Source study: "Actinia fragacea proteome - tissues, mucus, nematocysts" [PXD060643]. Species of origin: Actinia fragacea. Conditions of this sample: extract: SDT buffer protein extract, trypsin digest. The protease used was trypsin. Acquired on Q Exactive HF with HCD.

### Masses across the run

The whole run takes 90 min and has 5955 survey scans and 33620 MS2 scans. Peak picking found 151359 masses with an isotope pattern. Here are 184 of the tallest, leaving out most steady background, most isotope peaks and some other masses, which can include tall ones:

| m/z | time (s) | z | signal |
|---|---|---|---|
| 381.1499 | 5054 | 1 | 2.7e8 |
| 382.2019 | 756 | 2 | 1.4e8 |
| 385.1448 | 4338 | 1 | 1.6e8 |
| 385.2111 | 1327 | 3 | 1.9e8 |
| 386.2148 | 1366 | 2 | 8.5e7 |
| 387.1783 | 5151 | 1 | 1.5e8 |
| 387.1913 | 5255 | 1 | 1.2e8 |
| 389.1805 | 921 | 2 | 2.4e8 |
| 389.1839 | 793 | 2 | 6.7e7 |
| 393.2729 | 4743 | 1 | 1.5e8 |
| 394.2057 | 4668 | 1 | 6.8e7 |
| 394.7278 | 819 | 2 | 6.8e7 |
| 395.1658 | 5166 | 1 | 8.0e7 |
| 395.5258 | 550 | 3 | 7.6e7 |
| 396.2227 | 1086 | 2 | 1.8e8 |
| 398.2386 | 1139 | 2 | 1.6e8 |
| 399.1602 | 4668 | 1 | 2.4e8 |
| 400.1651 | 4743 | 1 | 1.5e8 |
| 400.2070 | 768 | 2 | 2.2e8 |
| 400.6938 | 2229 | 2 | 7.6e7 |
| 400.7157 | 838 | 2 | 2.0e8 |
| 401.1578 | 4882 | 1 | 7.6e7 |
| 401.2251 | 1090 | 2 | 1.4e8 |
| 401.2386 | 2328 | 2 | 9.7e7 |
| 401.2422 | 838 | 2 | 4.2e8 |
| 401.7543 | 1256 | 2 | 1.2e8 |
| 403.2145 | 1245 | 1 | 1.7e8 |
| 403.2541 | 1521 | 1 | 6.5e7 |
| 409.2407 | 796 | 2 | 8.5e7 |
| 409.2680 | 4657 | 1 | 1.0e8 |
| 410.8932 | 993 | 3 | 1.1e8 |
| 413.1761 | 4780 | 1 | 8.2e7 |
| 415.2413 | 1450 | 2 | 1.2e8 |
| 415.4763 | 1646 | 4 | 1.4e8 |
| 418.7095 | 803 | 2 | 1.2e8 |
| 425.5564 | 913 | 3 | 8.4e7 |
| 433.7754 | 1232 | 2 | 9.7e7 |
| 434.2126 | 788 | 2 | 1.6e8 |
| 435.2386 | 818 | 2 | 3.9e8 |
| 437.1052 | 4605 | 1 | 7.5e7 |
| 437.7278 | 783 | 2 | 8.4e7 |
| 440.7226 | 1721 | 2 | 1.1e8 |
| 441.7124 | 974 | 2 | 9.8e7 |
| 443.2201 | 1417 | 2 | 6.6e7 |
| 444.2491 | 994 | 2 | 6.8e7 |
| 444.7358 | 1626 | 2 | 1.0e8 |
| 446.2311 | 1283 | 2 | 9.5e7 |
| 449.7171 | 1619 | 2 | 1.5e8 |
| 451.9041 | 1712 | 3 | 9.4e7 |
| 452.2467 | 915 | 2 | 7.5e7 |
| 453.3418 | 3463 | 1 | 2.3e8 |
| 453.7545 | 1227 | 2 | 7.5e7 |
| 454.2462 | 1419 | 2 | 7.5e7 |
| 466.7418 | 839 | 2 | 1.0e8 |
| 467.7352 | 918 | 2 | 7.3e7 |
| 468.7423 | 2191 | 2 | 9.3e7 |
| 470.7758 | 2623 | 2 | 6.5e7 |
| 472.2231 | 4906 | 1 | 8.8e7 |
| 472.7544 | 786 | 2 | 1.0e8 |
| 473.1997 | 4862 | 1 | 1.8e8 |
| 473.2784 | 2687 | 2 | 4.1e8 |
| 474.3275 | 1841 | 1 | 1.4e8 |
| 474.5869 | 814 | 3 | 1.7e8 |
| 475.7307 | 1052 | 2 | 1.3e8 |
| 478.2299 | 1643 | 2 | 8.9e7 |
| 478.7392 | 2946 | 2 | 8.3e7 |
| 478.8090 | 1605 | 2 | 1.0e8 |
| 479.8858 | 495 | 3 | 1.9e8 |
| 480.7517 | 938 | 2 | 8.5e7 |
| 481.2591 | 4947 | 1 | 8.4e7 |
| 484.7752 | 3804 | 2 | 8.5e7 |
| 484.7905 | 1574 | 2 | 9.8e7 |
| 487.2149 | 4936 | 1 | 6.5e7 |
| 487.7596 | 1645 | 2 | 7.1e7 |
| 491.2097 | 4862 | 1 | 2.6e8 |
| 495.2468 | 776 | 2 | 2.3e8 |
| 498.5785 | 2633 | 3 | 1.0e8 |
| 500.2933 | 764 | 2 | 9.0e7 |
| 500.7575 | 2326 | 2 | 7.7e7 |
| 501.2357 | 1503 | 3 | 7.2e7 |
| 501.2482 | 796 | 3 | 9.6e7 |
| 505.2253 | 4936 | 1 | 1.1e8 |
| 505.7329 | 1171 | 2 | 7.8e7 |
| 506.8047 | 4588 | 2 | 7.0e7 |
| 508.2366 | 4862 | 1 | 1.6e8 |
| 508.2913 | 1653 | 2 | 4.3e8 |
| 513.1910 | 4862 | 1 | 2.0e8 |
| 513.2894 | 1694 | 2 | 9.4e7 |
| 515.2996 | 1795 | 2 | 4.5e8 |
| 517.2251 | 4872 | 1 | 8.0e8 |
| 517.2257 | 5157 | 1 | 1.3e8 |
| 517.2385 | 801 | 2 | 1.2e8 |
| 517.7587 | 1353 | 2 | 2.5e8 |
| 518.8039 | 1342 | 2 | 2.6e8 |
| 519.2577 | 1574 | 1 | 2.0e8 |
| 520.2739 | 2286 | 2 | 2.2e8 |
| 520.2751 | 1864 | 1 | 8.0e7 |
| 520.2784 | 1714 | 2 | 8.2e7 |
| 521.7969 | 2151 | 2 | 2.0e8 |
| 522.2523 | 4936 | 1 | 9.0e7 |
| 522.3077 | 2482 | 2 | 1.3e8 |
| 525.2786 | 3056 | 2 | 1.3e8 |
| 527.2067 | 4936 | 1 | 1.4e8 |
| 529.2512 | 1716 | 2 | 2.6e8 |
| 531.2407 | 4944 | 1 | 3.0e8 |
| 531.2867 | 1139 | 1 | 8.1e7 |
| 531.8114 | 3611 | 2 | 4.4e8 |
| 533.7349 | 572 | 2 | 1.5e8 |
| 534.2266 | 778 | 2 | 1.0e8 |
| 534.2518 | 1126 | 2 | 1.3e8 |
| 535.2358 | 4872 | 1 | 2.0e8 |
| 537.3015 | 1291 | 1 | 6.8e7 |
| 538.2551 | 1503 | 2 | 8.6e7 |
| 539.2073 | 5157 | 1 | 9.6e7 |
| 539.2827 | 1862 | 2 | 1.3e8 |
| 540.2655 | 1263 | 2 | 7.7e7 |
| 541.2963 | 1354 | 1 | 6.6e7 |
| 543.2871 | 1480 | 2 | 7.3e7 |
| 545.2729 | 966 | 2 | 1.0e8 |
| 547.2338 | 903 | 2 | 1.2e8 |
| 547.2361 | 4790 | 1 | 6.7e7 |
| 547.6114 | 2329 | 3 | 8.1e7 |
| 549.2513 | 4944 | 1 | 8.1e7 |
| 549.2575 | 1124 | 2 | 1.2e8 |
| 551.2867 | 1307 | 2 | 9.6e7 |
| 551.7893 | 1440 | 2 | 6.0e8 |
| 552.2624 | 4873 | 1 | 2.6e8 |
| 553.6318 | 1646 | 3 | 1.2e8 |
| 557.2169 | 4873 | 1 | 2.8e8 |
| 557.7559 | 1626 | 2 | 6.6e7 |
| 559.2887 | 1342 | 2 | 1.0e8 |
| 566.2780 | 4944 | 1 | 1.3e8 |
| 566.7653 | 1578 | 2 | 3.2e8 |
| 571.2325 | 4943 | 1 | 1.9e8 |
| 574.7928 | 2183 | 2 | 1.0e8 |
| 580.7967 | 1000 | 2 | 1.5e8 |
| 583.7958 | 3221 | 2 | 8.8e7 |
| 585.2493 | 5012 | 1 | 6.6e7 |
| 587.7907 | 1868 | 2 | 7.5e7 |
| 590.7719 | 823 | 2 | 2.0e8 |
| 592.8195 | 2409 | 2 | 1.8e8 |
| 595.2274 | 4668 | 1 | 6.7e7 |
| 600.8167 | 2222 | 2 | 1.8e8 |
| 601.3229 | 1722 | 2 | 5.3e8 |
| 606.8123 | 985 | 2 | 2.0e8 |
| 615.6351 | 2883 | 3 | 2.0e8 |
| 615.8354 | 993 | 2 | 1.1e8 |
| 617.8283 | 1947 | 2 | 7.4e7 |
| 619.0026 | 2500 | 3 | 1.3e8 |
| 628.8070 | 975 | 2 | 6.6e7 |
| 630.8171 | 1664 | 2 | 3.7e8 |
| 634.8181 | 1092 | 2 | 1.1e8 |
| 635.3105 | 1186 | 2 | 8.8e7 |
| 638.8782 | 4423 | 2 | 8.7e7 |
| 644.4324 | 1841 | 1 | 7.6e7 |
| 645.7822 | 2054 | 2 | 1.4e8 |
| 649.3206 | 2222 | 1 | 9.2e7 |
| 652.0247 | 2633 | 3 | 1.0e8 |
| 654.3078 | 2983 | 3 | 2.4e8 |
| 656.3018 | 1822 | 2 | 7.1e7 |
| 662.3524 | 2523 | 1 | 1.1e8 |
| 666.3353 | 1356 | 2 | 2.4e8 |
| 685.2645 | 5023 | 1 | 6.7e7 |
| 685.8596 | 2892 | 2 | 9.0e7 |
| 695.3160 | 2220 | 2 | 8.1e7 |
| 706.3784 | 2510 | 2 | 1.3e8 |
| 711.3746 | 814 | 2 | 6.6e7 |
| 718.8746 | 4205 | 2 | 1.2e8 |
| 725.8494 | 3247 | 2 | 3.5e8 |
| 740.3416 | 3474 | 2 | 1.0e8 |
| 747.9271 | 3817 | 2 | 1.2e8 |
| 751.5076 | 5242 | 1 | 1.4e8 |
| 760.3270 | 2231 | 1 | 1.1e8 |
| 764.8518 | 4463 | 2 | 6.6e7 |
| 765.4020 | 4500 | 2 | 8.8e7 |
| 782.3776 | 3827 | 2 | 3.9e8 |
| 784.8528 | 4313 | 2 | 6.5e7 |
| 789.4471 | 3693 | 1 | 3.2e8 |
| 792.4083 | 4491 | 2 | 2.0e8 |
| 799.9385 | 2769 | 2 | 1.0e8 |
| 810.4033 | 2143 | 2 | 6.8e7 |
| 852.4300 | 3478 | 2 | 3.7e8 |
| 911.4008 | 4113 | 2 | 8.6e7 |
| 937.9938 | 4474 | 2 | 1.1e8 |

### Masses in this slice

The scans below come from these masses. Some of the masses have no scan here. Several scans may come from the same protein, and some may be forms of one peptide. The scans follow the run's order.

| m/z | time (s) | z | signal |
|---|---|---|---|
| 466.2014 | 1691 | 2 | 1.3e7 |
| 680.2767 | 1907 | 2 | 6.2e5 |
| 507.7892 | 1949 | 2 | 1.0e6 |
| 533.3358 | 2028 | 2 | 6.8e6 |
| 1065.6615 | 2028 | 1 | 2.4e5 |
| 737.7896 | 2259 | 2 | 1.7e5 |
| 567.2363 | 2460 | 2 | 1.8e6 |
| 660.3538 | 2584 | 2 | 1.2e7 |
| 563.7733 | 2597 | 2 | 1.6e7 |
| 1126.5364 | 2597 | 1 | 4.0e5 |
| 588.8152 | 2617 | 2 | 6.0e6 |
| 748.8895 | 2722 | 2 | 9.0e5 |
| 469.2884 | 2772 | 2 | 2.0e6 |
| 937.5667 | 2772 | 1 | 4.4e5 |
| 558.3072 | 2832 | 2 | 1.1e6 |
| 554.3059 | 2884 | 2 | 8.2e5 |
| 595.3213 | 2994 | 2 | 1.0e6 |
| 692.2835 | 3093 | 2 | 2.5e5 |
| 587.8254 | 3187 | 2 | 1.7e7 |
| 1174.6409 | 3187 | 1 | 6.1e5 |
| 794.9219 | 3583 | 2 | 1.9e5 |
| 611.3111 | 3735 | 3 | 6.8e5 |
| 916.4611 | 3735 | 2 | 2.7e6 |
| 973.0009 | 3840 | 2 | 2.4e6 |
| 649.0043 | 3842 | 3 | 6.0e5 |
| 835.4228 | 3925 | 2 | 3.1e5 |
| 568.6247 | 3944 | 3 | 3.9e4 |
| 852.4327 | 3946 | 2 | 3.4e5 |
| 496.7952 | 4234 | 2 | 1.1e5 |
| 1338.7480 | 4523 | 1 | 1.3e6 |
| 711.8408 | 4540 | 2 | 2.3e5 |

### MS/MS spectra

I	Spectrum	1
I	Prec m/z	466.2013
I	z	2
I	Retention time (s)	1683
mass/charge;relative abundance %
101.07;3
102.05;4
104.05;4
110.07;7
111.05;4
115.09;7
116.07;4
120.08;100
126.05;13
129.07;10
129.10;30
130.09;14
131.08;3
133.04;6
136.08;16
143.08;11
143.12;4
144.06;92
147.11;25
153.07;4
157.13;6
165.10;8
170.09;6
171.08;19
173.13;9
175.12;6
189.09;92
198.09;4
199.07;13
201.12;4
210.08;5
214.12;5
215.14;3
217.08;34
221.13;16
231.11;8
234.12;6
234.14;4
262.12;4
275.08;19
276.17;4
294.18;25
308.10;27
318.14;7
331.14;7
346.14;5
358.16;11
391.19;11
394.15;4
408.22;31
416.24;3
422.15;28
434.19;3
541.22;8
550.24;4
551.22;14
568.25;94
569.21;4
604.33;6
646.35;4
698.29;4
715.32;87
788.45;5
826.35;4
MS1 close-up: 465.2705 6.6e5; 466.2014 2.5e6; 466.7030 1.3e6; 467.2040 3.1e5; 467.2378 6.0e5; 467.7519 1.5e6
Peak assignments:
y1+: 147.11
y2+: 294.18
y3+: 408.22
y4+: 568.25
y5+: 715.32
y5++: 358.16
b2+: 217.08
y1-H2O+: 129.10
y1-NH3+: 130.09
y2-H2O+: 276.17
y3-NH3+: 391.19
y4-H2O+: 550.24
y4-NH3+: 551.22
y5-NH3+: 698.29
b2-H2O+: 199.07
b3-H2O+: 346.14
a2+: 189.09
internal NF-CO: 234.12
internal NF: 262.12
internal C[+57.0215]N: 275.08
internal FC[+57.0215]: 308.10
internal FC[+57.0215]N: 422.15
internal FC[+57.0215]NF: 569.21
imm. F: 120.08
imm. C(cam): 133.04
Peptide: DTFC[+57.0215]NFK
Chance of being right: 99%
Also possible: none in contention
From: Amine oxidase (LOC116296883, A0A6P8HWT9, Actinia tenebrosa)

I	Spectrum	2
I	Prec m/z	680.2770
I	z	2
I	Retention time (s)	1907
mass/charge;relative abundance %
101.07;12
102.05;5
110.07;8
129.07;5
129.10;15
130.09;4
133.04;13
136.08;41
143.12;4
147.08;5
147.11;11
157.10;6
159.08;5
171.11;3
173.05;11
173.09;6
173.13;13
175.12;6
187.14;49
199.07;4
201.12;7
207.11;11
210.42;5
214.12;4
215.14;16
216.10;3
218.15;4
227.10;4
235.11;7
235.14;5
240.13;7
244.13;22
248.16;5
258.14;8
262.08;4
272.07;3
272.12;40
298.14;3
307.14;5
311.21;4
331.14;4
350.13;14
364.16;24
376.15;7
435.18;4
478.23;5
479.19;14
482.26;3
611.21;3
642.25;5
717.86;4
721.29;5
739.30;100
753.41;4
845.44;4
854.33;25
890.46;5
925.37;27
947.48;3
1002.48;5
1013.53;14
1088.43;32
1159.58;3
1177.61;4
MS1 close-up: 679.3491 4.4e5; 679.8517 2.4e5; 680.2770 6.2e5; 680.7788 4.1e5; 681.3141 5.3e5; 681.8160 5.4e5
Peak assignments:
y1+: 147.11
y2+: 307.14
y3+: 364.16
y4+: 479.19
y5+: 642.25
y6+: 739.30
y7+: 854.33
y8+: 925.37
y9+: 1088.43
b2+: 173.05
b3+: 272.12
b4+: 435.18
y1-H2O+: 129.10
y1-NH3+: 130.09
y6-H2O+: 721.29
a3+: 244.13
internal GV: 157.10
internal YA-CO: 207.11
internal YA: 235.11
internal YAD: 350.13
internal DPY: 376.15
imm. C(cam): 133.04
imm. Y: 136.08
Peptide: DGVYADPYDGC[+57.0215]K
Chance of being right: 99%
Also possible: none in contention
From: Amine oxidase (LOC116296883, A0A6P8HWT9, Actinia tenebrosa)

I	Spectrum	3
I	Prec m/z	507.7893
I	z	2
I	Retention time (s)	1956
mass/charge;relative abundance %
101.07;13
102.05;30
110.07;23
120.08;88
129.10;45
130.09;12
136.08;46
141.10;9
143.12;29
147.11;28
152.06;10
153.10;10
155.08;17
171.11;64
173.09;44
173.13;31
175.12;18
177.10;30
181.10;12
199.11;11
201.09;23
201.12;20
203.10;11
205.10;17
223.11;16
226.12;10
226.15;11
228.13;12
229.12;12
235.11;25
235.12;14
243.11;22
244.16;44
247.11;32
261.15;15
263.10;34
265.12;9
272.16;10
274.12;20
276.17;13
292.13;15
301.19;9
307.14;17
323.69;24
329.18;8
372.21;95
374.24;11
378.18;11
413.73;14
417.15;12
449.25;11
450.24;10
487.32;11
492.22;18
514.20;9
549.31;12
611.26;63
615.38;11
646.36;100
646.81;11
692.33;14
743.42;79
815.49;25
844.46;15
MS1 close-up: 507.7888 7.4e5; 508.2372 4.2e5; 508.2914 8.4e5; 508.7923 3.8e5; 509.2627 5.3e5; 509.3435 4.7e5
Peak assignments:
y1+: 175.12
y3+: 450.24
y4+: 549.31
y5+: 646.36
y5++: 323.69
y6+: 743.42
y6++: 372.21
y7+: 844.46
b2+: 171.11
b3+: 272.16
y7-H2O++: 413.73
y8-H2O++: 449.25
b2-H2O+: 153.10
a2+: 143.12
a3+: 244.16
internal AT-H2O: 155.08
internal AT: 173.09
internal TP-H2O: 181.10
internal TP: 199.11
internal VQ: 228.13
imm. Q: 101.07
imm. F: 120.08
Peptide: VATPPVQFR
Chance of being right: 99%
Also possible: none in contention
From: Amine oxidase (LOC116296883, A0A6P8HWT9, Actinia tenebrosa)

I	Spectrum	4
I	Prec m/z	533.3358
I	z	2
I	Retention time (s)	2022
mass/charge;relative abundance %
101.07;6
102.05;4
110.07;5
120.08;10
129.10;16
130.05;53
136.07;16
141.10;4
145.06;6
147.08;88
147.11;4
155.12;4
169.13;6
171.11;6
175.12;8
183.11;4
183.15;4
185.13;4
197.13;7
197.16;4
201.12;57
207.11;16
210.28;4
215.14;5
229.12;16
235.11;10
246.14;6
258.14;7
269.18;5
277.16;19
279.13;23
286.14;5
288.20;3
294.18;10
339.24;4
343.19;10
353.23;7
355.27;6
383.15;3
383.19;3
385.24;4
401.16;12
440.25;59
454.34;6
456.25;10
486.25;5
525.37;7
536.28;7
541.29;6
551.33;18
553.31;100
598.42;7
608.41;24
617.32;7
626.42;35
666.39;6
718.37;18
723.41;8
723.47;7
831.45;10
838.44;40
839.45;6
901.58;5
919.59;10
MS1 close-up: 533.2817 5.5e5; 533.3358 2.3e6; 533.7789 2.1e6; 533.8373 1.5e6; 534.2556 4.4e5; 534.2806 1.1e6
Peak assignments:
y1+: 147.08
y2+: 246.14
y3+: 343.19
y4+: 440.25
y5+: 541.29
b3+: 355.27
b4+: 454.34
b5+: 525.37
b6+: 626.42
b7+: 723.47
b9+: 919.59
y1-NH3+: 130.05
y2-NH3+: 229.12
b6-H2O+: 608.41
b7-H2O++: 353.23
b9-H2O+: 901.58
a6+: 598.42
internal PPV: 294.18
internal IVAT: 385.24
imm. Q: 101.07
Peptide: KIIVATPPVQ
Chance of being right: 99%
Also possible: none in contention
From: Amine oxidase (LOC116296883, A0A6P8HWT9, Actinia tenebrosa)

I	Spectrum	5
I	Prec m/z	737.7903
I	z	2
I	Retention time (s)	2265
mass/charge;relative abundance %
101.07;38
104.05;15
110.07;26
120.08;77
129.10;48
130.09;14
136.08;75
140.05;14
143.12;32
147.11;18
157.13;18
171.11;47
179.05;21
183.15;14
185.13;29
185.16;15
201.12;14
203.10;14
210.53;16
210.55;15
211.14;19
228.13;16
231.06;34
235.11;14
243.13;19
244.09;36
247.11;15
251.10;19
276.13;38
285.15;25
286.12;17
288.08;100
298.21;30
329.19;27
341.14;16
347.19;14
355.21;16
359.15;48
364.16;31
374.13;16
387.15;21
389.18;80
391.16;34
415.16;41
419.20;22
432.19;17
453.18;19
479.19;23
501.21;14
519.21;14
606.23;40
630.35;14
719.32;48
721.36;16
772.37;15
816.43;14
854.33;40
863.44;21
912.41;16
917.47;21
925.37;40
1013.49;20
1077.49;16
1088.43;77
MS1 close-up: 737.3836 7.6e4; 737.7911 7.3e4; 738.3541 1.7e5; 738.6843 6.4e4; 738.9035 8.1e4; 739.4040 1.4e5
Against scan 2, this peptide measures about 115.03 Da heavier. The peaks in common include scan 2's y1+, y3+, y4+, y7+, y8+ and y9+. Shifted by that mass: scan 2's b2+ to 288.08 (b3+ here), b3+ to 387.15 (b4+ here).
Peak assignments:
y1+: 147.11
y3+: 364.16
y4+: 479.19
y7+: 854.33
y8+: 925.37
y9+: 1088.43
b2+: 231.06
b3+: 288.08
b4+: 387.15
y1-H2O+: 129.10
y1-NH3+: 130.09
a4+: 359.15
imm. Y: 136.08
Peptide: N[+0.9840]DGVYADPYDGC[+57.0215]K
Chance of being right: 98%
Also possible: none in contention
From: Amine oxidase (LOC116296883, A0A6P8HWT9, Actinia tenebrosa)

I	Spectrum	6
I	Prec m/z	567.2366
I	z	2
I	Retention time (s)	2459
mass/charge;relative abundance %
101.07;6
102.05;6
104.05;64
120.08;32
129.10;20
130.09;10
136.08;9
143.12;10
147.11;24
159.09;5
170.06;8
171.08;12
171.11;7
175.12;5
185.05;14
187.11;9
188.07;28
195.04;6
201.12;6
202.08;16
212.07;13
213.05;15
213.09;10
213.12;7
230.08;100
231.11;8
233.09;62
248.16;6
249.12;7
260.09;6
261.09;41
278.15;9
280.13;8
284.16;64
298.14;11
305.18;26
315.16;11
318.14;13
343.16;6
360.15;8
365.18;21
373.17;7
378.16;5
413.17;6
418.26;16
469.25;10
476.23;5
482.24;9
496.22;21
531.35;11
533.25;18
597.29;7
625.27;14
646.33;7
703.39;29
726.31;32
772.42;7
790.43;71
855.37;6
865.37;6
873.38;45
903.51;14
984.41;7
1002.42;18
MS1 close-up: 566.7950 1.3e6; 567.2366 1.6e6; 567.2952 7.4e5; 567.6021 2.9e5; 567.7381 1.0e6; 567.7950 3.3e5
Peak assignments:
y1+: 147.11
y2+: 278.15
y3+: 365.18
y4+: 496.22
y5+: 625.27
y6+: 726.31
y7+: 873.38
y8+: 1002.42
b2+: 261.09
y1-H2O+: 129.10
y1-NH3+: 130.09
y7-H2O+: 855.37
y8-H2O+: 984.41
a2+: 233.09
internal EFT-H2O: 360.15
internal EFT: 378.16
imm. E: 102.05
imm. M: 104.05
imm. F: 120.08
Peptide: MEFTEMSMK
Chance of being right: 99%
Also possible: none in contention
From: Amine oxidase (LOC116296883, A0A6P8HWT9, Actinia tenebrosa)

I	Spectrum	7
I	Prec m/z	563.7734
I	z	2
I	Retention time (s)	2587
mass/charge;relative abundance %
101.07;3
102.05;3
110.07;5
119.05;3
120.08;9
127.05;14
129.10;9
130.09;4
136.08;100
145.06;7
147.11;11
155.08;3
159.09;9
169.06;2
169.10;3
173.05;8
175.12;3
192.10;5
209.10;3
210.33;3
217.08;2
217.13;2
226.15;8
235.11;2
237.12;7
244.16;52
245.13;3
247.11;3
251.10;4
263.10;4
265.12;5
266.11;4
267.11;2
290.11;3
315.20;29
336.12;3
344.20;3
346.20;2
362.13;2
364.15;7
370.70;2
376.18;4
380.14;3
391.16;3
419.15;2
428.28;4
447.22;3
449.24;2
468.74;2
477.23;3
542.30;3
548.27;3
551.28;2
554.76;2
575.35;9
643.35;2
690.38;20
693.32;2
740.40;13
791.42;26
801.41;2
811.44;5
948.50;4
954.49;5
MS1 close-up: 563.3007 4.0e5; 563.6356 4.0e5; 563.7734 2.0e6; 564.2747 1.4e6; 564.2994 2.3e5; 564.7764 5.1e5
Peak assignments:
y1+: 147.11
y2+: 244.16
y3+: 315.20
y4+: 428.28
y5+: 575.35
y6+: 690.38
y7+: 791.42
y8+: 954.49
b2+: 173.05
b3+: 336.12
y1-H2O+: 129.10
y1-NH3+: 130.09
y2-H2O+: 226.15
y8-H2O++: 468.74
b4-H2O+: 419.15
a2+: 145.06
p-H2O++: 554.76
internal AP: 169.10
internal TD: 217.08
internal DF-CO: 235.11
internal YT-CO: 237.12
internal DF: 263.10
internal YT: 265.12
internal DYT-H2O: 362.13
internal TDF: 364.15
internal DFI: 376.18
internal DYT: 380.14
internal DFIA: 447.22
internal TDFI: 477.23
imm. F: 120.08
imm. Y: 136.08
Peptide: GDYTDFIAPK
Chance of being right: 99%
Also possible: none in contention
From: Amine oxidase (LOC116296883, A0A6P8HWT9, Actinia tenebrosa)

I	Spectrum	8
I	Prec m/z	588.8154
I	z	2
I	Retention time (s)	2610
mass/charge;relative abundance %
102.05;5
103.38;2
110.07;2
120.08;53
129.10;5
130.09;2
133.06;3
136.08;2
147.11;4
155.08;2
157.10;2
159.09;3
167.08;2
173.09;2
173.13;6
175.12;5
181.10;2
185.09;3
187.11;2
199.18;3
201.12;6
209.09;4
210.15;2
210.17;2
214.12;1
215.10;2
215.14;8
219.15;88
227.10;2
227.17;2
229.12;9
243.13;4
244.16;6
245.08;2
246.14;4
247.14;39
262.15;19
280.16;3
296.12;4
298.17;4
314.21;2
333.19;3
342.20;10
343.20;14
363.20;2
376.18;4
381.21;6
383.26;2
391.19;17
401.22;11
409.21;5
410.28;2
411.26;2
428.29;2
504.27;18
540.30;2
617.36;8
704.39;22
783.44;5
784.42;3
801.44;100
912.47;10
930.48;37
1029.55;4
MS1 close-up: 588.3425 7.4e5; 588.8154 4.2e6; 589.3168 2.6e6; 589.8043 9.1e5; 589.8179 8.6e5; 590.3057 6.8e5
Peak assignments:
y1+: 175.12
y2+: 262.15
y3+: 391.19
y4+: 504.27
y5+: 617.36
y6+: 704.39
y7+: 801.44
y7++: 401.22
y8+: 930.48
y9+: 1029.55
b2+: 247.14
b3+: 376.18
y7-H2O+: 783.44
y7-NH3+: 784.42
y8-H2O+: 912.47
a2+: 219.15
internal PS-CO: 157.10
internal PS-H2O: 167.08
internal SL-CO: 173.13
internal PS: 185.09
internal LI-CO: 199.18
internal SL: 201.12
internal EP-H2O: 209.09
internal IE-CO: 215.14
internal EP: 227.10
internal LI: 227.17
internal VE: 229.12
internal IE: 243.13
internal PSL-H2O: 280.16
internal PSL: 298.17
internal SLI: 314.21
internal PSLI: 411.26
internal PSLIE: 540.30
imm. E: 102.05
imm. F: 120.08
Peptide: FVEPSLIESR
Chance of being right: 99%
Also possible: none in contention
From: Amine oxidase (LOC116296883, A0A6P8HWT9, Actinia tenebrosa)

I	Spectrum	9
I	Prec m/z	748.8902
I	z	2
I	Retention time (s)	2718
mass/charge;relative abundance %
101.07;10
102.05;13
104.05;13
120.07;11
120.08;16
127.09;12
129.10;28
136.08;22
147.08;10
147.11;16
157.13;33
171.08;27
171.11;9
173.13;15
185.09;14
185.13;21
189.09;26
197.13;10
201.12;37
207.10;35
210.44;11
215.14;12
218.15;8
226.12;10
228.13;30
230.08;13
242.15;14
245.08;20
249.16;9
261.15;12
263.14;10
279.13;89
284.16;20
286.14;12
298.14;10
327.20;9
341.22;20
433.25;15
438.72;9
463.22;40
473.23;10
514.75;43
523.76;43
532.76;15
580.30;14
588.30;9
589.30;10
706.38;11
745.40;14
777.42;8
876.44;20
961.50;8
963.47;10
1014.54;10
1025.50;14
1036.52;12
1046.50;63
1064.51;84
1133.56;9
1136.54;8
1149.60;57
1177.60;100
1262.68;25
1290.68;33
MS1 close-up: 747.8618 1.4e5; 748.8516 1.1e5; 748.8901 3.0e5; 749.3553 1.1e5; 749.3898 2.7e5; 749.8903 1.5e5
Peak assignments:
y1+: 120.07
y2+: 207.10
b3+: 433.25
b7+: 745.40
b8+: 876.44
b8++: 438.72
b9+: 963.47
b10+: 1064.51
b10++: 532.76
b11+: 1177.60
b11++: 589.30
b12+: 1290.68
y1-H2O+: 102.05
y2-H2O+: 189.09
b9-H2O++: 473.23
b10-H2O+: 1046.50
b10-H2O++: 523.76
b11-H2O++: 580.30
a2+: 249.16
a10+: 1036.52
a11+: 1149.60
a12+: 1262.68
internal IS-CO: 173.13
internal TI-H2O: 197.13
internal IS: 201.12
internal TI: 215.14
imm. M: 104.05
imm. Y: 136.08
Peptide: YIRPTGGMSTIIST
Chance of being right: 99%
Also possible: none in contention
From: Amine oxidase (LOC116296883, A0A6P8HWT9, Actinia tenebrosa)

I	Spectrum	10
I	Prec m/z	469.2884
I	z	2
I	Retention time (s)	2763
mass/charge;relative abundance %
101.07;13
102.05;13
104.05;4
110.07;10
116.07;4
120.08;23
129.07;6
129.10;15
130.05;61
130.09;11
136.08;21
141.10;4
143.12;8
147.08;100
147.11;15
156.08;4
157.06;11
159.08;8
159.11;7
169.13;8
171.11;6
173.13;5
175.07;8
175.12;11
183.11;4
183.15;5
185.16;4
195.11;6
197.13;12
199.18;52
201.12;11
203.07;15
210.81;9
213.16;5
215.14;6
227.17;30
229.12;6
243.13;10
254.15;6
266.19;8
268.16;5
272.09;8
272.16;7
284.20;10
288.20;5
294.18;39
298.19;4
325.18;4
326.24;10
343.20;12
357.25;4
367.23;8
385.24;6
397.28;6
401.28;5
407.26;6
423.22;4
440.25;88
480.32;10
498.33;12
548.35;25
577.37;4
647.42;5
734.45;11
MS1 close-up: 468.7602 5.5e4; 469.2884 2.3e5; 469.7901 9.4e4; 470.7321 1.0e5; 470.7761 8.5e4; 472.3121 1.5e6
Compared with scan 4, this peptide measures about 128.09 Da lighter. The peaks in common include scan 4's y1+, y3+ and y4+. Moved by the same mass: scan 4's b3+ to 227.17 (b2+ here), b4+ to 326.24 (b3+ here), b5+ to 397.28 (b4+ here), b6+ to 498.33 (b5+ here).
Peak assignments:
y1+: 147.08
y3+: 343.20
y4+: 440.25
b2+: 227.17
b3+: 326.24
b4+: 397.28
b5+: 498.33
y1-H2O+: 129.07
y1-NH3+: 130.05
y2-NH3+: 229.12
y3-H2O+: 325.18
y4-NH3+: 423.22
b5-H2O+: 480.32
b6-H2O+: 577.37
a2+: 199.18
internal VA-CO: 143.12
internal PV-CO: 169.13
internal VA: 171.11
internal IV-CO: 185.16
internal PP: 195.11
internal PV: 197.13
internal IV: 213.16
internal VAT-H2O: 254.15
internal VAT: 272.16
internal IVA: 284.20
internal PPV: 294.18
internal IVAT: 385.24
imm. Q: 101.07
Peptide: IIVATPPVQ
Chance of being right: 99%
Also possible: none in contention
From: Amine oxidase (LOC116296883, A0A6P8HWT9, Actinia tenebrosa)

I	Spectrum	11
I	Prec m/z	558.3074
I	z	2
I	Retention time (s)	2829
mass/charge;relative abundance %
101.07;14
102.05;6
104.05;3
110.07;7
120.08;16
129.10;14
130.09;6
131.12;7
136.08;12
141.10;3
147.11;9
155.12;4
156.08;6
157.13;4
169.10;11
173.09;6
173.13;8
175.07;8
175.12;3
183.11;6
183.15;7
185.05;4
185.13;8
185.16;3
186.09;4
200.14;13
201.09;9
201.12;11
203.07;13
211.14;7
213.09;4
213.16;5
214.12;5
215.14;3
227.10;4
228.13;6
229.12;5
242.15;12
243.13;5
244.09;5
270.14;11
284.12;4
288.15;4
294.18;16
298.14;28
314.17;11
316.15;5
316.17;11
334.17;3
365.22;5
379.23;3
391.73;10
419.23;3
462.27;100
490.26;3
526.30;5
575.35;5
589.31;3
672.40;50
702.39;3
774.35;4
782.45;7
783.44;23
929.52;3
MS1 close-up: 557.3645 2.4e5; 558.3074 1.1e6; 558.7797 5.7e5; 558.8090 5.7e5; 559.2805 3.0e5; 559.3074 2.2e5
Peak assignments:
y1+: 147.11
y2+: 294.18
y3+: 365.22
y4+: 462.27
y5+: 575.35
y6+: 672.40
b2+: 203.07
b3+: 316.15
y1-H2O+: 129.10
y1-NH3+: 130.09
y7-NH3+: 783.44
b2-H2O+: 185.05
b3-H2O+: 298.14
a2+: 175.07
a3+: 288.15
internal PA-CO: 141.10
internal PA: 169.10
internal SI-CO: 173.13
internal SI-H2O: 183.11
internal PI-CO: 183.15
internal SI: 201.12
internal PI: 211.14
internal IQ: 242.15
internal PAF: 316.17
internal PIPA: 379.23
internal PIPAF: 526.30
imm. Q: 101.07
imm. F: 120.08
Peptide: DSIQPIPAFK
Chance of being right: 99%
Also possible: none in contention
From: Amine oxidase (LOC116296883, A0A6P8HWT9, Actinia tenebrosa)

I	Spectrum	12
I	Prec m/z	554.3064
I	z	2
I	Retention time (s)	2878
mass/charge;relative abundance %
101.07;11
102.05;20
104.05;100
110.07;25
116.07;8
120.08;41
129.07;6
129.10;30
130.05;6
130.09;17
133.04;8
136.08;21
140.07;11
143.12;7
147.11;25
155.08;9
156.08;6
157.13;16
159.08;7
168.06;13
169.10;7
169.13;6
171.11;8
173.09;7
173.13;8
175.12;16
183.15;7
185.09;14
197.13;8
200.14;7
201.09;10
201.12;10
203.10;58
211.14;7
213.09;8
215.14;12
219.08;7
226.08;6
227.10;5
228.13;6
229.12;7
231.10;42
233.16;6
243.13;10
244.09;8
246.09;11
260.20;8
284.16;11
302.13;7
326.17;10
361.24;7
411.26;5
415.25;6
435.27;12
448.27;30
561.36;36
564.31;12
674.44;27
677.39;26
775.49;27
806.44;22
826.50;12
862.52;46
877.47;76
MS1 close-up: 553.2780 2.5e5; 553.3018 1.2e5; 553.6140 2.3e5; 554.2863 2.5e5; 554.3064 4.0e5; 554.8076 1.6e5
Peak assignments:
y1+: 147.11
y2+: 260.20
y3+: 361.24
y4+: 448.27
y5+: 561.36
y6+: 674.44
y7+: 775.49
y8+: 862.52
b3+: 246.09
y1-H2O+: 129.10
y1-NH3+: 130.09
internal STII: 415.25
imm. M: 104.05
Peptide: GGMSTIISTLK
Chance of being right: 99%
Also possible: none in contention
From: Amine oxidase (LOC116296883, A0A6P8HWT9, Actinia tenebrosa)

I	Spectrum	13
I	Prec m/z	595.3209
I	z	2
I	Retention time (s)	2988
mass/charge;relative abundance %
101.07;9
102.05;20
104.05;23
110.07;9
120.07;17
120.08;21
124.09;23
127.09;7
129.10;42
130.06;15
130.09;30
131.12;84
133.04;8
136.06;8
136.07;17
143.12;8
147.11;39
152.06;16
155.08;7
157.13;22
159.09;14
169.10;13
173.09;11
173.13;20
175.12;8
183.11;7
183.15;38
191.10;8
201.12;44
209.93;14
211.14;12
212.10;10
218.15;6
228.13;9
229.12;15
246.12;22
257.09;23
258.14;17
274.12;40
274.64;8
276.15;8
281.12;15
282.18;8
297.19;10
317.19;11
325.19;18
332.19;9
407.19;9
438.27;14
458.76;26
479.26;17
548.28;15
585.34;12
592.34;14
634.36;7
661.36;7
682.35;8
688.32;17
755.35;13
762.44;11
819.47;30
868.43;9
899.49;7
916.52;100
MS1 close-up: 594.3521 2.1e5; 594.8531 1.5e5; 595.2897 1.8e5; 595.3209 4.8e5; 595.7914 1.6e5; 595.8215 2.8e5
Peak assignments:
y1+: 147.11
y2+: 218.15
y3+: 332.19
y4+: 479.26
y5+: 592.34
y7+: 762.44
y8+: 819.47
y9+: 916.52
y9++: 458.76
b2+: 274.12
y1-H2O+: 129.10
y1-NH3+: 130.09
y2-NH3+: 201.12
y9-NH3+: 899.49
a2+: 246.12
internal PGG: 212.10
internal GGL: 228.13
internal PGGL: 325.19
internal PGGLL: 438.27
internal PGGLLF: 585.34
imm. F: 120.08
imm. C(cam): 133.04
Peptide: LC[+57.0215]PGGLLFNAK
Chance of being right: 99%
Also possible: none in contention
From: Amine oxidase (LOC116296883, A0A6P8HWT9, Actinia tenebrosa)

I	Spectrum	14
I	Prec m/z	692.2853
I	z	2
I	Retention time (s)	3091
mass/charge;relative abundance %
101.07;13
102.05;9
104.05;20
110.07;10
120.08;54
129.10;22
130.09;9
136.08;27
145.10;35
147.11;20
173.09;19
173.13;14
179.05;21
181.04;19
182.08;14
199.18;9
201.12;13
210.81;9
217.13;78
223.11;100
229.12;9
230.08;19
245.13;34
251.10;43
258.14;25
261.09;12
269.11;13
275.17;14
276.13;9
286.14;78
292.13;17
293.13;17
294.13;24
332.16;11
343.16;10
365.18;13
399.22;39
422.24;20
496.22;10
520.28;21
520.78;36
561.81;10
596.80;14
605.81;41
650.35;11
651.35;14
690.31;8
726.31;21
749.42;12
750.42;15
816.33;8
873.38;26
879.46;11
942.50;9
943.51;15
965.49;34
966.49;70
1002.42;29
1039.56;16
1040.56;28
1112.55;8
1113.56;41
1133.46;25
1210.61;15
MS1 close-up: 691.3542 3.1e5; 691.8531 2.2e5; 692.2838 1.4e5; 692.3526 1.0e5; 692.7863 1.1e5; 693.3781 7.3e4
Against scan 6, the neutral mass is about 250.10 Da heavier. The peaks in common include that scan's y1+, y3+, y4+, y6+, y7+ and y8+.
Peak assignments:
y1+: 147.11
y3+: 365.18
y4+: 496.22
y6+: 726.31
y7+: 873.38
y8+: 1002.42
y9+: 1133.46
b2+: 251.10
y1-H2O+: 129.10
y1-NH3+: 130.09
a2+: 223.11
imm. E: 102.05
imm. M: 104.05
imm. F: 120.08
imm. Y: 136.08
Peptide: SYMEFTEMSMK
Chance of being right: 99%
Also possible: none in contention
From: Amine oxidase (LOC116296883, A0A6P8HWT9, Actinia tenebrosa)
Likely interfering peptide: TAPFSEVEVFQK, 2+, precursor 691.35. Ions: b2+ 173.09, y2+ 275.17, y3+ 422.24, y5+ 650.35, y6+ 749.42, y8+ 965.49

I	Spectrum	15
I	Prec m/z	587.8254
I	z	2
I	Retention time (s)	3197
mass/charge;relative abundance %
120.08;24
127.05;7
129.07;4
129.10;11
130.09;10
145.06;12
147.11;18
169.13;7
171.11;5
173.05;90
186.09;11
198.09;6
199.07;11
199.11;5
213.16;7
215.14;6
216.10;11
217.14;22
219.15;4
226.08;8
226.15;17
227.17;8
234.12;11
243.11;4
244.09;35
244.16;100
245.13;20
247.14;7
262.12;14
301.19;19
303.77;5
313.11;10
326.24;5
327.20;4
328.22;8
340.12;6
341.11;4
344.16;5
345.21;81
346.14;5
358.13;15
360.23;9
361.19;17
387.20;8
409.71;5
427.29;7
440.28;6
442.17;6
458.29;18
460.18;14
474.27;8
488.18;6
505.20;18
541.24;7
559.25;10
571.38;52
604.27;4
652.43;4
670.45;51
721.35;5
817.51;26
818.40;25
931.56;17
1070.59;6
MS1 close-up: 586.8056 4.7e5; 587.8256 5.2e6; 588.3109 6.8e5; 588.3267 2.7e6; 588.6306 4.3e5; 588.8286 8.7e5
Peak assignments:
y1+: 147.11
y2+: 244.16
y3+: 345.21
y4+: 458.29
y5+: 571.38
y6+: 670.45
y7+: 817.51
y8+: 931.56
b2+: 173.05
b3+: 244.09
b4+: 358.13
b5+: 505.20
b6+: 604.27
y1-H2O+: 129.10
y1-NH3+: 130.09
y2-H2O+: 226.15
y3-H2O+: 327.20
y4-H2O+: 440.28
y6-H2O+: 652.43
b3-H2O+: 226.08
b4-H2O+: 340.12
b4-NH3+: 341.11
b5-NH3+: 488.18
a2+: 145.06
a3+: 216.10
internal GA: 129.07
internal TP-CO: 171.11
internal AN: 186.09
internal TP: 199.11
internal VL: 213.16
internal IT: 215.14
internal FV-CO: 219.15
internal LI: 227.17
internal NF-CO: 234.12
internal GAN: 243.11
internal FV: 247.14
internal NF: 262.12
internal VLI: 326.24
internal LIT: 328.22
internal FVL: 360.23
internal NFV: 361.19
internal VLIT: 427.29
internal NFVL: 474.27
imm. F: 120.08
Peptide: DGANFVLITPK
Chance of being right: 99%
Also possible: none in contention
From: Amine oxidase (LOC116296883, A0A6P8HWT9, Actinia tenebrosa)

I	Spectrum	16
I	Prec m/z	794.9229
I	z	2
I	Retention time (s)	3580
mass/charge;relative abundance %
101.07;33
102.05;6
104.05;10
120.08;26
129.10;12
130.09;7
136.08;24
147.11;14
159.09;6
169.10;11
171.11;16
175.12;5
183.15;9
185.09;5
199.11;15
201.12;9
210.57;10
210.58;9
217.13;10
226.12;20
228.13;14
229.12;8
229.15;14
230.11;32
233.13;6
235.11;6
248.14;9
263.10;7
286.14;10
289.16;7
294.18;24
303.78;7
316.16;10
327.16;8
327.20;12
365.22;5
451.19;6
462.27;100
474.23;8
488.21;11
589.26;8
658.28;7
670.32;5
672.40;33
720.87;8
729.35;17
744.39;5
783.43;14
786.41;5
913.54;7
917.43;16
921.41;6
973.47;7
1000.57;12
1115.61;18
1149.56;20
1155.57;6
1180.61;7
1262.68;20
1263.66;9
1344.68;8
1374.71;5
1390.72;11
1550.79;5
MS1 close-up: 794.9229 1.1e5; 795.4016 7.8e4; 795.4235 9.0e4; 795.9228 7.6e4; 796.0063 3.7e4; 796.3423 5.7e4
Compared with scan 11, the neutral mass is about 473.23 Da heavier. Recurring here: that scan's y1+, y2+, y3+, y4+ and y6+.
Peak assignments:
y1+: 147.11
y2+: 294.18
y3+: 365.22
y4+: 462.27
y6+: 672.40
y8+: 913.54
y9+: 1000.57
y10+: 1115.61
y11+: 1262.68
y12+: 1390.72
y13++: 744.39
b2+: 199.11
b3+: 327.16
b4+: 474.23
b5+: 589.26
b8+: 917.43
y1-H2O+: 129.10
y1-NH3+: 130.09
y7-NH3+: 783.43
b6-H2O+: 658.28
a2+: 171.11
p-NH3++: 786.41
internal PA: 169.10
internal SI: 201.12
internal PQ: 226.12
internal FD-CO: 235.11
internal FD: 263.10
internal PAF: 316.16
internal PQFD: 488.21
imm. Q: 101.07
imm. F: 120.08
Peptide: TPQFDSIQPIPAFK
Chance of being right: 99%
Also possible: none in contention
From: Amine oxidase (LOC116296883, A0A6P8HWT9, Actinia tenebrosa)

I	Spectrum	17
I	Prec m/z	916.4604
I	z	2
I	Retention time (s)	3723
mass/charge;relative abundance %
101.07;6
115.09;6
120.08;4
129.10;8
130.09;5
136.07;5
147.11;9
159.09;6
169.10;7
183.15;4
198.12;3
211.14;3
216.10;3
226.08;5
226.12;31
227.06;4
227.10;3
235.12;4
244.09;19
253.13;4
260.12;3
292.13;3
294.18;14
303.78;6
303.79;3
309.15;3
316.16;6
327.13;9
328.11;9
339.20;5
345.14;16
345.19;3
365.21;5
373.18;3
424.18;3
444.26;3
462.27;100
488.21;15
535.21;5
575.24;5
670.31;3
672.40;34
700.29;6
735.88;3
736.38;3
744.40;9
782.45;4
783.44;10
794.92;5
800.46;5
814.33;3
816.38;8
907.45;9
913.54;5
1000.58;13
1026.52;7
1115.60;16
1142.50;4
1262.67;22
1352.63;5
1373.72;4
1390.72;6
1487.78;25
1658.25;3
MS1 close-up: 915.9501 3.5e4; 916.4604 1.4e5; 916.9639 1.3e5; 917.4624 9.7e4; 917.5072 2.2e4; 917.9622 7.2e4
Relative to scan 16, this peptide measures about 243.08 Da heavier. The peaks in common include scan 16's y4+, y6+, y8+, y9+, y10+, y11+, y12+ and y13++.
Peak assignments:
y1+: 147.11
y2+: 294.18
y3+: 365.21
y4+: 462.27
y6+: 672.40
y7+: 800.46
y8+: 913.54
y9+: 1000.58
y10+: 1115.60
y11+: 1262.67
y12+: 1390.72
y13+: 1487.78
y13++: 744.40
y14++: 794.92
b2+: 244.09
b3+: 345.14
y1-H2O+: 129.10
y1-NH3+: 130.09
y4-H2O+: 444.26
y7-NH3+: 783.44
y12-NH3+: 1373.72
y13-NH3++: 735.88
b2-H2O+: 226.08
b2-NH3+: 227.06
b3-H2O+: 327.13
b3-NH3+: 328.11
b4-H2O+: 424.18
b6-NH3+: 700.29
b7-H2O+: 814.33
b10-H2O+: 1142.50
b12-H2O+: 1352.63
a1+: 101.07
a2+: 216.10
p-H2O++: 907.45
internal PA: 169.10
internal PI-CO: 183.15
internal PQ-CO: 198.12
internal PI: 211.14
internal PQ: 226.12
internal PAF: 316.16
internal IQP: 339.20
internal PQF: 373.18
internal PQFD: 488.21
internal PQFDS: 575.24
imm. F: 120.08
y13-NH3++ 13C: 736.38
Peptide: QDTPQFDSIQPIPAFK
Chance of being right: 99%
Also possible: none in contention
From: Amine oxidase (LOC116296883, A0A6P8HWT9, Actinia tenebrosa)

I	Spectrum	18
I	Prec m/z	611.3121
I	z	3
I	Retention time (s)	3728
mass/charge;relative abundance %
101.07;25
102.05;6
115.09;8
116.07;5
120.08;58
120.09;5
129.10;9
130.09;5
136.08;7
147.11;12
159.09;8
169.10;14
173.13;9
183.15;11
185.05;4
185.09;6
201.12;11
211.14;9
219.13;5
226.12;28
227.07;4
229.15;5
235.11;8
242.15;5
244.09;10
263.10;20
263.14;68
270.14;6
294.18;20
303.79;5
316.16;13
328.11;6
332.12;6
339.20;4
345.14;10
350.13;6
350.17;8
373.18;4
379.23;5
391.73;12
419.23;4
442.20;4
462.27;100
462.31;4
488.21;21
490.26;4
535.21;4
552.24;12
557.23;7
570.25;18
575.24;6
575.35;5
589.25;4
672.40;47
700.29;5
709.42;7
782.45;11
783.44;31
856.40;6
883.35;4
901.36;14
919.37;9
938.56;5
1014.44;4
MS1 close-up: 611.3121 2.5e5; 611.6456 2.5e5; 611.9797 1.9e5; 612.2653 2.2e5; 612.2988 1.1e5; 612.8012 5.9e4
Same neutral mass as scan 17, in a different charge state and at about the same time. Shared peaks include scan 17's b2+, b3+, y1+, y2+, y4+ and y6+.
Peak assignments:
y1+: 147.11
y2+: 294.18
y4+: 462.27
y5+: 575.35
y6+: 672.40
b2+: 244.09
b3+: 345.14
b4+: 442.20
b5+: 570.25
b8+: 919.37
y1-H2O+: 129.10
y1-NH3+: 130.09
y7-NH3+: 783.44
b2-NH3+: 227.07
b3-NH3+: 328.11
b5-H2O+: 552.24
b6-NH3+: 700.29
b8-H2O+: 901.36
b9-H2O+: 1014.44
a1+: 101.07
internal PA: 169.10
internal SI-CO: 173.13
internal PI-CO: 183.15
internal SI: 201.12
internal PI: 211.14
internal PQ: 226.12
internal FD-CO: 235.11
internal IQ: 242.15
internal FD: 263.10
internal PAF: 316.16
internal FDS-H2O: 332.12
internal IQP: 339.20
internal FDS: 350.13
internal PQF: 373.18
internal PIPA: 379.23
internal PQFD: 488.21
internal PQFDS: 575.24
imm. F: 120.08
Peptide: QDTPQFDSIQPIPAFK
Chance of being right: 99%
Also possible: none in contention
From: Amine oxidase (LOC116296883, A0A6P8HWT9, Actinia tenebrosa)

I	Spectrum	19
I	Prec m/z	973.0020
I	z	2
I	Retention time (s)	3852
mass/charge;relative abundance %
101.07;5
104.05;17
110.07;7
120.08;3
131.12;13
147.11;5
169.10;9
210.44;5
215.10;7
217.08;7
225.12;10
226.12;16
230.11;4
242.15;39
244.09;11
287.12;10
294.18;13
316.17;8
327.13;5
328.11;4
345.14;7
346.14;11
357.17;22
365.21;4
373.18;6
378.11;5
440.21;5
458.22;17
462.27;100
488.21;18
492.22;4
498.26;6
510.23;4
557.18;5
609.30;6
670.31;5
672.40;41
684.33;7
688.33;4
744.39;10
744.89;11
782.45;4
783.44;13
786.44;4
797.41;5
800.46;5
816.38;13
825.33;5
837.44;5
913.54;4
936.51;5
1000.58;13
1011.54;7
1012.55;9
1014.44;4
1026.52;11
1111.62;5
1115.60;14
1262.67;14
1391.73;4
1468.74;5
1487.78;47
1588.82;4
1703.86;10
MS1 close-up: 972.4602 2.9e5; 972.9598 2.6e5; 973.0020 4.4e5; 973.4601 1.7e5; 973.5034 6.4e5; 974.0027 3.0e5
Compared with scan 18, the neutral mass is about 113.07 Da heavier. The peaks in common include that scan's y1+, y2+, y4+ and y6+. Moved by the same mass: scan 18's b2+ to 357.17 (b3+ here), b3+ to 458.22 (b4+ here).
Peak assignments:
y1+: 147.11
y2+: 294.18
y3+: 365.21
y4+: 462.27
y6+: 672.40
y7+: 800.46
y8+: 913.54
y9+: 1000.58
y10+: 1115.60
y11+: 1262.67
y13+: 1487.78
y13++: 744.39
y14+: 1588.82
y15+: 1703.86
b2+: 242.15
b3+: 357.17
b4+: 458.22
y7-NH3+: 783.44
b2-NH3+: 225.12
b4-H2O+: 440.21
b9-H2O+: 1014.44
internal PA: 169.10
internal DT: 217.08
internal PQ: 226.12
internal QD: 244.09
internal PAF: 316.17
internal QDT-H2O: 327.13
internal QDT: 345.14
internal PQF: 373.18
internal PQFD: 488.21
internal PQFDSI: 688.33
imm. Q: 101.07
imm. F: 120.08
y13++ 13C: 744.89
Peptide: IQDTPQFDSIQPIPAFK
Chance of being right: 99%
Also possible: none in contention
From: Amine oxidase (LOC116296883, A0A6P8HWT9, Actinia tenebrosa)

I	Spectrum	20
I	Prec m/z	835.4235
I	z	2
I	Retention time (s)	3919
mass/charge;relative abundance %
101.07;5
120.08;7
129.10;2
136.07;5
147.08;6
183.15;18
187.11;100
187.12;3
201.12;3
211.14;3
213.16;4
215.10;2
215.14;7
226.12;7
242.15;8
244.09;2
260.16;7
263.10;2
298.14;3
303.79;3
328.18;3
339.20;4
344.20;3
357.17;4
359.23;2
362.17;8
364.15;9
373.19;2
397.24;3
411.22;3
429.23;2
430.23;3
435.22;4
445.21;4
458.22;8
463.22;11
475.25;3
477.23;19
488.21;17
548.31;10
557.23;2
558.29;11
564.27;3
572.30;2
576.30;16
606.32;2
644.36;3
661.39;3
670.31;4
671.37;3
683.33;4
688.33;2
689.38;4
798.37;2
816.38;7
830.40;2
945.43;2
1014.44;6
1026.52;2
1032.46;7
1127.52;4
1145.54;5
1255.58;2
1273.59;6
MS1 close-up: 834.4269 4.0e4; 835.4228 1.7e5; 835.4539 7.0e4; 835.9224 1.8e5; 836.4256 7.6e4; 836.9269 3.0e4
Relative to scan 19, the neutral mass is about 275.16 Da lighter. The peaks in common include scan 19's b2+, b3+ and b4+. Shifted by that mass: scan 19's y4+ to 187.11 (y2+ here), y6+ to 397.24 (y4+ here).
Peak assignments:
y2+: 187.11
y4+: 397.24
b2+: 242.15
b3+: 357.17
b4+: 458.22
b6+: 683.33
b7+: 830.40
b8+: 945.43
b9+: 1032.46
b10+: 1145.54
b11+: 1273.59
b9-H2O+: 1014.44
b10-H2O+: 1127.52
b11-H2O+: 1255.58
a4+: 430.23
internal IQP: 339.20
internal PQF: 373.19
internal FDSI: 463.22
internal PQFD: 488.21
internal PQFDSI: 688.33
imm. Q: 101.07
imm. F: 120.08
Peptide: IQDTPQFDSIQPIPA
Chance of being right: 99%
Also possible: none in contention
From: Amine oxidase (LOC116296883, A0A6P8HWT9, Actinia tenebrosa)

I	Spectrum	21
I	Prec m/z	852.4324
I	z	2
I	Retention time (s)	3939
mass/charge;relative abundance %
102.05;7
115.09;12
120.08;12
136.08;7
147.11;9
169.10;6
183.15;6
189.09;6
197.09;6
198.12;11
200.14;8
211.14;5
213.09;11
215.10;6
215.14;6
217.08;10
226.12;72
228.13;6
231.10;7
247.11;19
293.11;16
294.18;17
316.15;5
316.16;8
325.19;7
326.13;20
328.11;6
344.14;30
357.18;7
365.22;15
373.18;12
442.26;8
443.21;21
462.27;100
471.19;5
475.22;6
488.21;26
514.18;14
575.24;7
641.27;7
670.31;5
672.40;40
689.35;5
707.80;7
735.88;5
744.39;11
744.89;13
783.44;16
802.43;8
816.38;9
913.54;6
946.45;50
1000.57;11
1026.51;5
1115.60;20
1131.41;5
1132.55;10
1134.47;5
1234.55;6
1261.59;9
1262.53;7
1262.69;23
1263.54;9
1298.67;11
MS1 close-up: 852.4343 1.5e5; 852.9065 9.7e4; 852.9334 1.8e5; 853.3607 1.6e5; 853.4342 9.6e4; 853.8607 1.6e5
Compared with scan 16, the neutral mass is about 115.02 Da heavier. Shared peaks include that scan's y2+, y3+, y4+, y6+, y8+, y9+, y10+ and y13++.
Peak assignments:
y1+: 147.11
y2+: 294.18
y3+: 365.22
y4+: 462.27
y6+: 672.40
y8+: 913.54
y9+: 1000.57
y10+: 1115.60
y13++: 744.39
b2+: 217.08
y7-NH3+: 783.44
y13-NH3++: 735.88
a2+: 189.09
internal DSI: 316.15
internal PAF: 316.16
internal PQF: 373.18
internal PQFD: 488.21
internal PQFDS: 575.24
imm. F: 120.08
y13++ 13C: 744.89
Peptide: DTPQFDSIQPIPAFK
Chance of being right: 99%
Also possible: none in contention
From: Amine oxidase (LOC116296883, A0A6P8HWT9, Actinia tenebrosa)

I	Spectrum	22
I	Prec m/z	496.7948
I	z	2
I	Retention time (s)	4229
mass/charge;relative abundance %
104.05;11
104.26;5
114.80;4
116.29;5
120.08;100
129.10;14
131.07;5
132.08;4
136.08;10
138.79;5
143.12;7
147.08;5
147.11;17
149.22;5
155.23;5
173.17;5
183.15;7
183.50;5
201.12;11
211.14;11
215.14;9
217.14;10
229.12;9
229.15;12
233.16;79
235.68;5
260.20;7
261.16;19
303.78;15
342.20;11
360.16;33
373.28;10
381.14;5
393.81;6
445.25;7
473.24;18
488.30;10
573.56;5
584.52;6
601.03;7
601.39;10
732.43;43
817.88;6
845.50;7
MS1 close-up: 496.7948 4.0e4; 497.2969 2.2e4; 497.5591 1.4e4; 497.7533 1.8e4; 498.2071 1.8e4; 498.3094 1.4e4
Peak assignments:
y1+: 147.11
y2+: 260.20
y3+: 373.28
y4+: 488.30
y5+: 601.39
y6+: 732.43
y7+: 845.50
b2+: 261.16
y1-H2O+: 129.10
a2+: 233.16
internal ID-CO: 201.12
internal ID: 229.12
internal IDL: 342.20
internal MID: 360.16
internal IMID: 473.24
imm. M: 104.05
imm. F: 120.08
Peptide: FIMIDLLK
Chance of being right: 99%
Also possible: none in contention
From: Amine oxidase (LOC116296883, A0A6P8HWT9, Actinia tenebrosa)

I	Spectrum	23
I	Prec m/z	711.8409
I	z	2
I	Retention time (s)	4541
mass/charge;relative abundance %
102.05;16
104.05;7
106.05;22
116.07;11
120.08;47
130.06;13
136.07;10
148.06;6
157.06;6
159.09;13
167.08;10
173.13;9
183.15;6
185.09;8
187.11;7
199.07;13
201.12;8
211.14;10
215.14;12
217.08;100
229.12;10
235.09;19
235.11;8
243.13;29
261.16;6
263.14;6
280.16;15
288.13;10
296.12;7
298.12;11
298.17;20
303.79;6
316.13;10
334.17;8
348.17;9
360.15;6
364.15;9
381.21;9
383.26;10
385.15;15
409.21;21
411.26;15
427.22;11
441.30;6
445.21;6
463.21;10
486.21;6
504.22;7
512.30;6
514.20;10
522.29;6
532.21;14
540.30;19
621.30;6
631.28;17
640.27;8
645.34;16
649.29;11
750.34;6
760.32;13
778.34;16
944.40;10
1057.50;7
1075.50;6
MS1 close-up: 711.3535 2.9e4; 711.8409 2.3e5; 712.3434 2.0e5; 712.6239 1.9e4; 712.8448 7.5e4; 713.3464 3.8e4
Peak assignments:
y1+: 106.05
y2+: 235.09
y3+: 348.17
y6+: 645.34
b2+: 316.13
b5+: 649.29
b6+: 778.34
b9+: 1075.50
y2-H2O+: 217.08
b2-H2O+: 298.12
b3-H2O+: 385.15
b4-H2O+: 532.21
b5-H2O+: 631.28
b6-H2O+: 760.32
b8-H2O+: 944.40
b9-H2O+: 1057.50
a1+: 102.05
a2+: 288.13
a6+: 750.34
internal PS-H2O: 167.08
internal SL-CO: 173.13
internal PS: 185.09
internal SL: 201.12
internal IE-CO: 215.14
internal VE: 229.12
internal SF: 235.11
internal IE: 243.13
internal PSL-H2O: 280.16
internal PSL: 298.17
internal SFV: 334.17
internal PSLI: 411.26
internal EPSL: 427.22
internal SFVE: 463.21
internal PSLIE: 540.30
imm. F: 120.08
imm. W: 159.09
Peptide: EWSFVEPSLIES
Chance of being right: 99%
Also possible: none in contention
From: Amine oxidase (LOC116296883, A0A6P8HWT9, Actinia tenebrosa)

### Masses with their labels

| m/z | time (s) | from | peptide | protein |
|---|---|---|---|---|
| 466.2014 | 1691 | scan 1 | DTFC[+57.0215]NFK | Amine oxidase (A0A6P8HWT9) |
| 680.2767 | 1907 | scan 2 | DGVYADPYDGC[+57.0215]K | Amine oxidase (A0A6P8HWT9) |
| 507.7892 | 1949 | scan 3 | VATPPVQFR | Amine oxidase (A0A6P8HWT9) |
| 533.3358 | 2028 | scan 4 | KIIVATPPVQ | Amine oxidase (A0A6P8HWT9) |
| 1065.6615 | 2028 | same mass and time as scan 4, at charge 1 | KIIVATPPVQ | Amine oxidase (A0A6P8HWT9) |
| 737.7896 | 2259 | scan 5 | N[+0.9840]DGVYADPYDGC[+57.0215]K | Amine oxidase (A0A6P8HWT9) |
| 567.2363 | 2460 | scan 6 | MEFTEMSMK | Amine oxidase (A0A6P8HWT9) |
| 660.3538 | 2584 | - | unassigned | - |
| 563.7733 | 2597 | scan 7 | GDYTDFIAPK | Amine oxidase (A0A6P8HWT9) |
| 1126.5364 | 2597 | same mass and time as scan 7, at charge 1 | GDYTDFIAPK | Amine oxidase (A0A6P8HWT9) |
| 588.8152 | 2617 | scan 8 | FVEPSLIESR | Amine oxidase (A0A6P8HWT9) |
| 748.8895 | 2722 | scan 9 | YIRPTGGMSTIIST | Amine oxidase (A0A6P8HWT9) |
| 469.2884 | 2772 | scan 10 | IIVATPPVQ | Amine oxidase (A0A6P8HWT9) |
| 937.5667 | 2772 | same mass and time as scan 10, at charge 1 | IIVATPPVQ | Amine oxidase (A0A6P8HWT9) |
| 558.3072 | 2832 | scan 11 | DSIQPIPAFK | Amine oxidase (A0A6P8HWT9) |
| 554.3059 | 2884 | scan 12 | GGMSTIISTLK | Amine oxidase (A0A6P8HWT9) |
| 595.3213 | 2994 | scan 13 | LC[+57.0215]PGGLLFNAK | Amine oxidase (A0A6P8HWT9) |
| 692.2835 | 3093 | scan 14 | SYMEFTEMSMK | Amine oxidase (A0A6P8HWT9) |
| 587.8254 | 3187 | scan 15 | DGANFVLITPK | Amine oxidase (A0A6P8HWT9) |
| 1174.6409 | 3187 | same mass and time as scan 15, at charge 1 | DGANFVLITPK | Amine oxidase (A0A6P8HWT9) |
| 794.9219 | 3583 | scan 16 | TPQFDSIQPIPAFK | Amine oxidase (A0A6P8HWT9) |
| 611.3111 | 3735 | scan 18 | QDTPQFDSIQPIPAFK | Amine oxidase (A0A6P8HWT9) |
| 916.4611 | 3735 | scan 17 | QDTPQFDSIQPIPAFK | Amine oxidase (A0A6P8HWT9) |
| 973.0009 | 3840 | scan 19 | IQDTPQFDSIQPIPAFK | Amine oxidase (A0A6P8HWT9) |
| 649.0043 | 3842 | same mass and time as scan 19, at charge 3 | IQDTPQFDSIQPIPAFK | Amine oxidase (A0A6P8HWT9) |
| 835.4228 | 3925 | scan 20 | IQDTPQFDSIQPIPA | Amine oxidase (A0A6P8HWT9) |
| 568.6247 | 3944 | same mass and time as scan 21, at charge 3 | DTPQFDSIQPIPAFK | Amine oxidase (A0A6P8HWT9) |
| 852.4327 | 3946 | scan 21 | DTPQFDSIQPIPAFK | Amine oxidase (A0A6P8HWT9) |
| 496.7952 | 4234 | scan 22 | FIMIDLLK | Amine oxidase (A0A6P8HWT9) |
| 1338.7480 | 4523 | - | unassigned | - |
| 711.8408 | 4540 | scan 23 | EWSFVEPSLIES | Amine oxidase (A0A6P8HWT9) |

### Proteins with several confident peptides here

- Scans 1, 2, 3, 4, 5, 6, 7, 8, 9, 10, 11, 12, 13, 14, 15, 16, 17, 18, 19, 20, 21, 22 and 23: 22 peptides of Amine oxidase (LOC116296883, A0A6P8HWT9, Actinia tenebrosa). These scans cover residues 27-46, 60-70, 154-161, 169-181, 255-275, 280-295, 317-327, 334-345 and 355-371 of its 564 residues.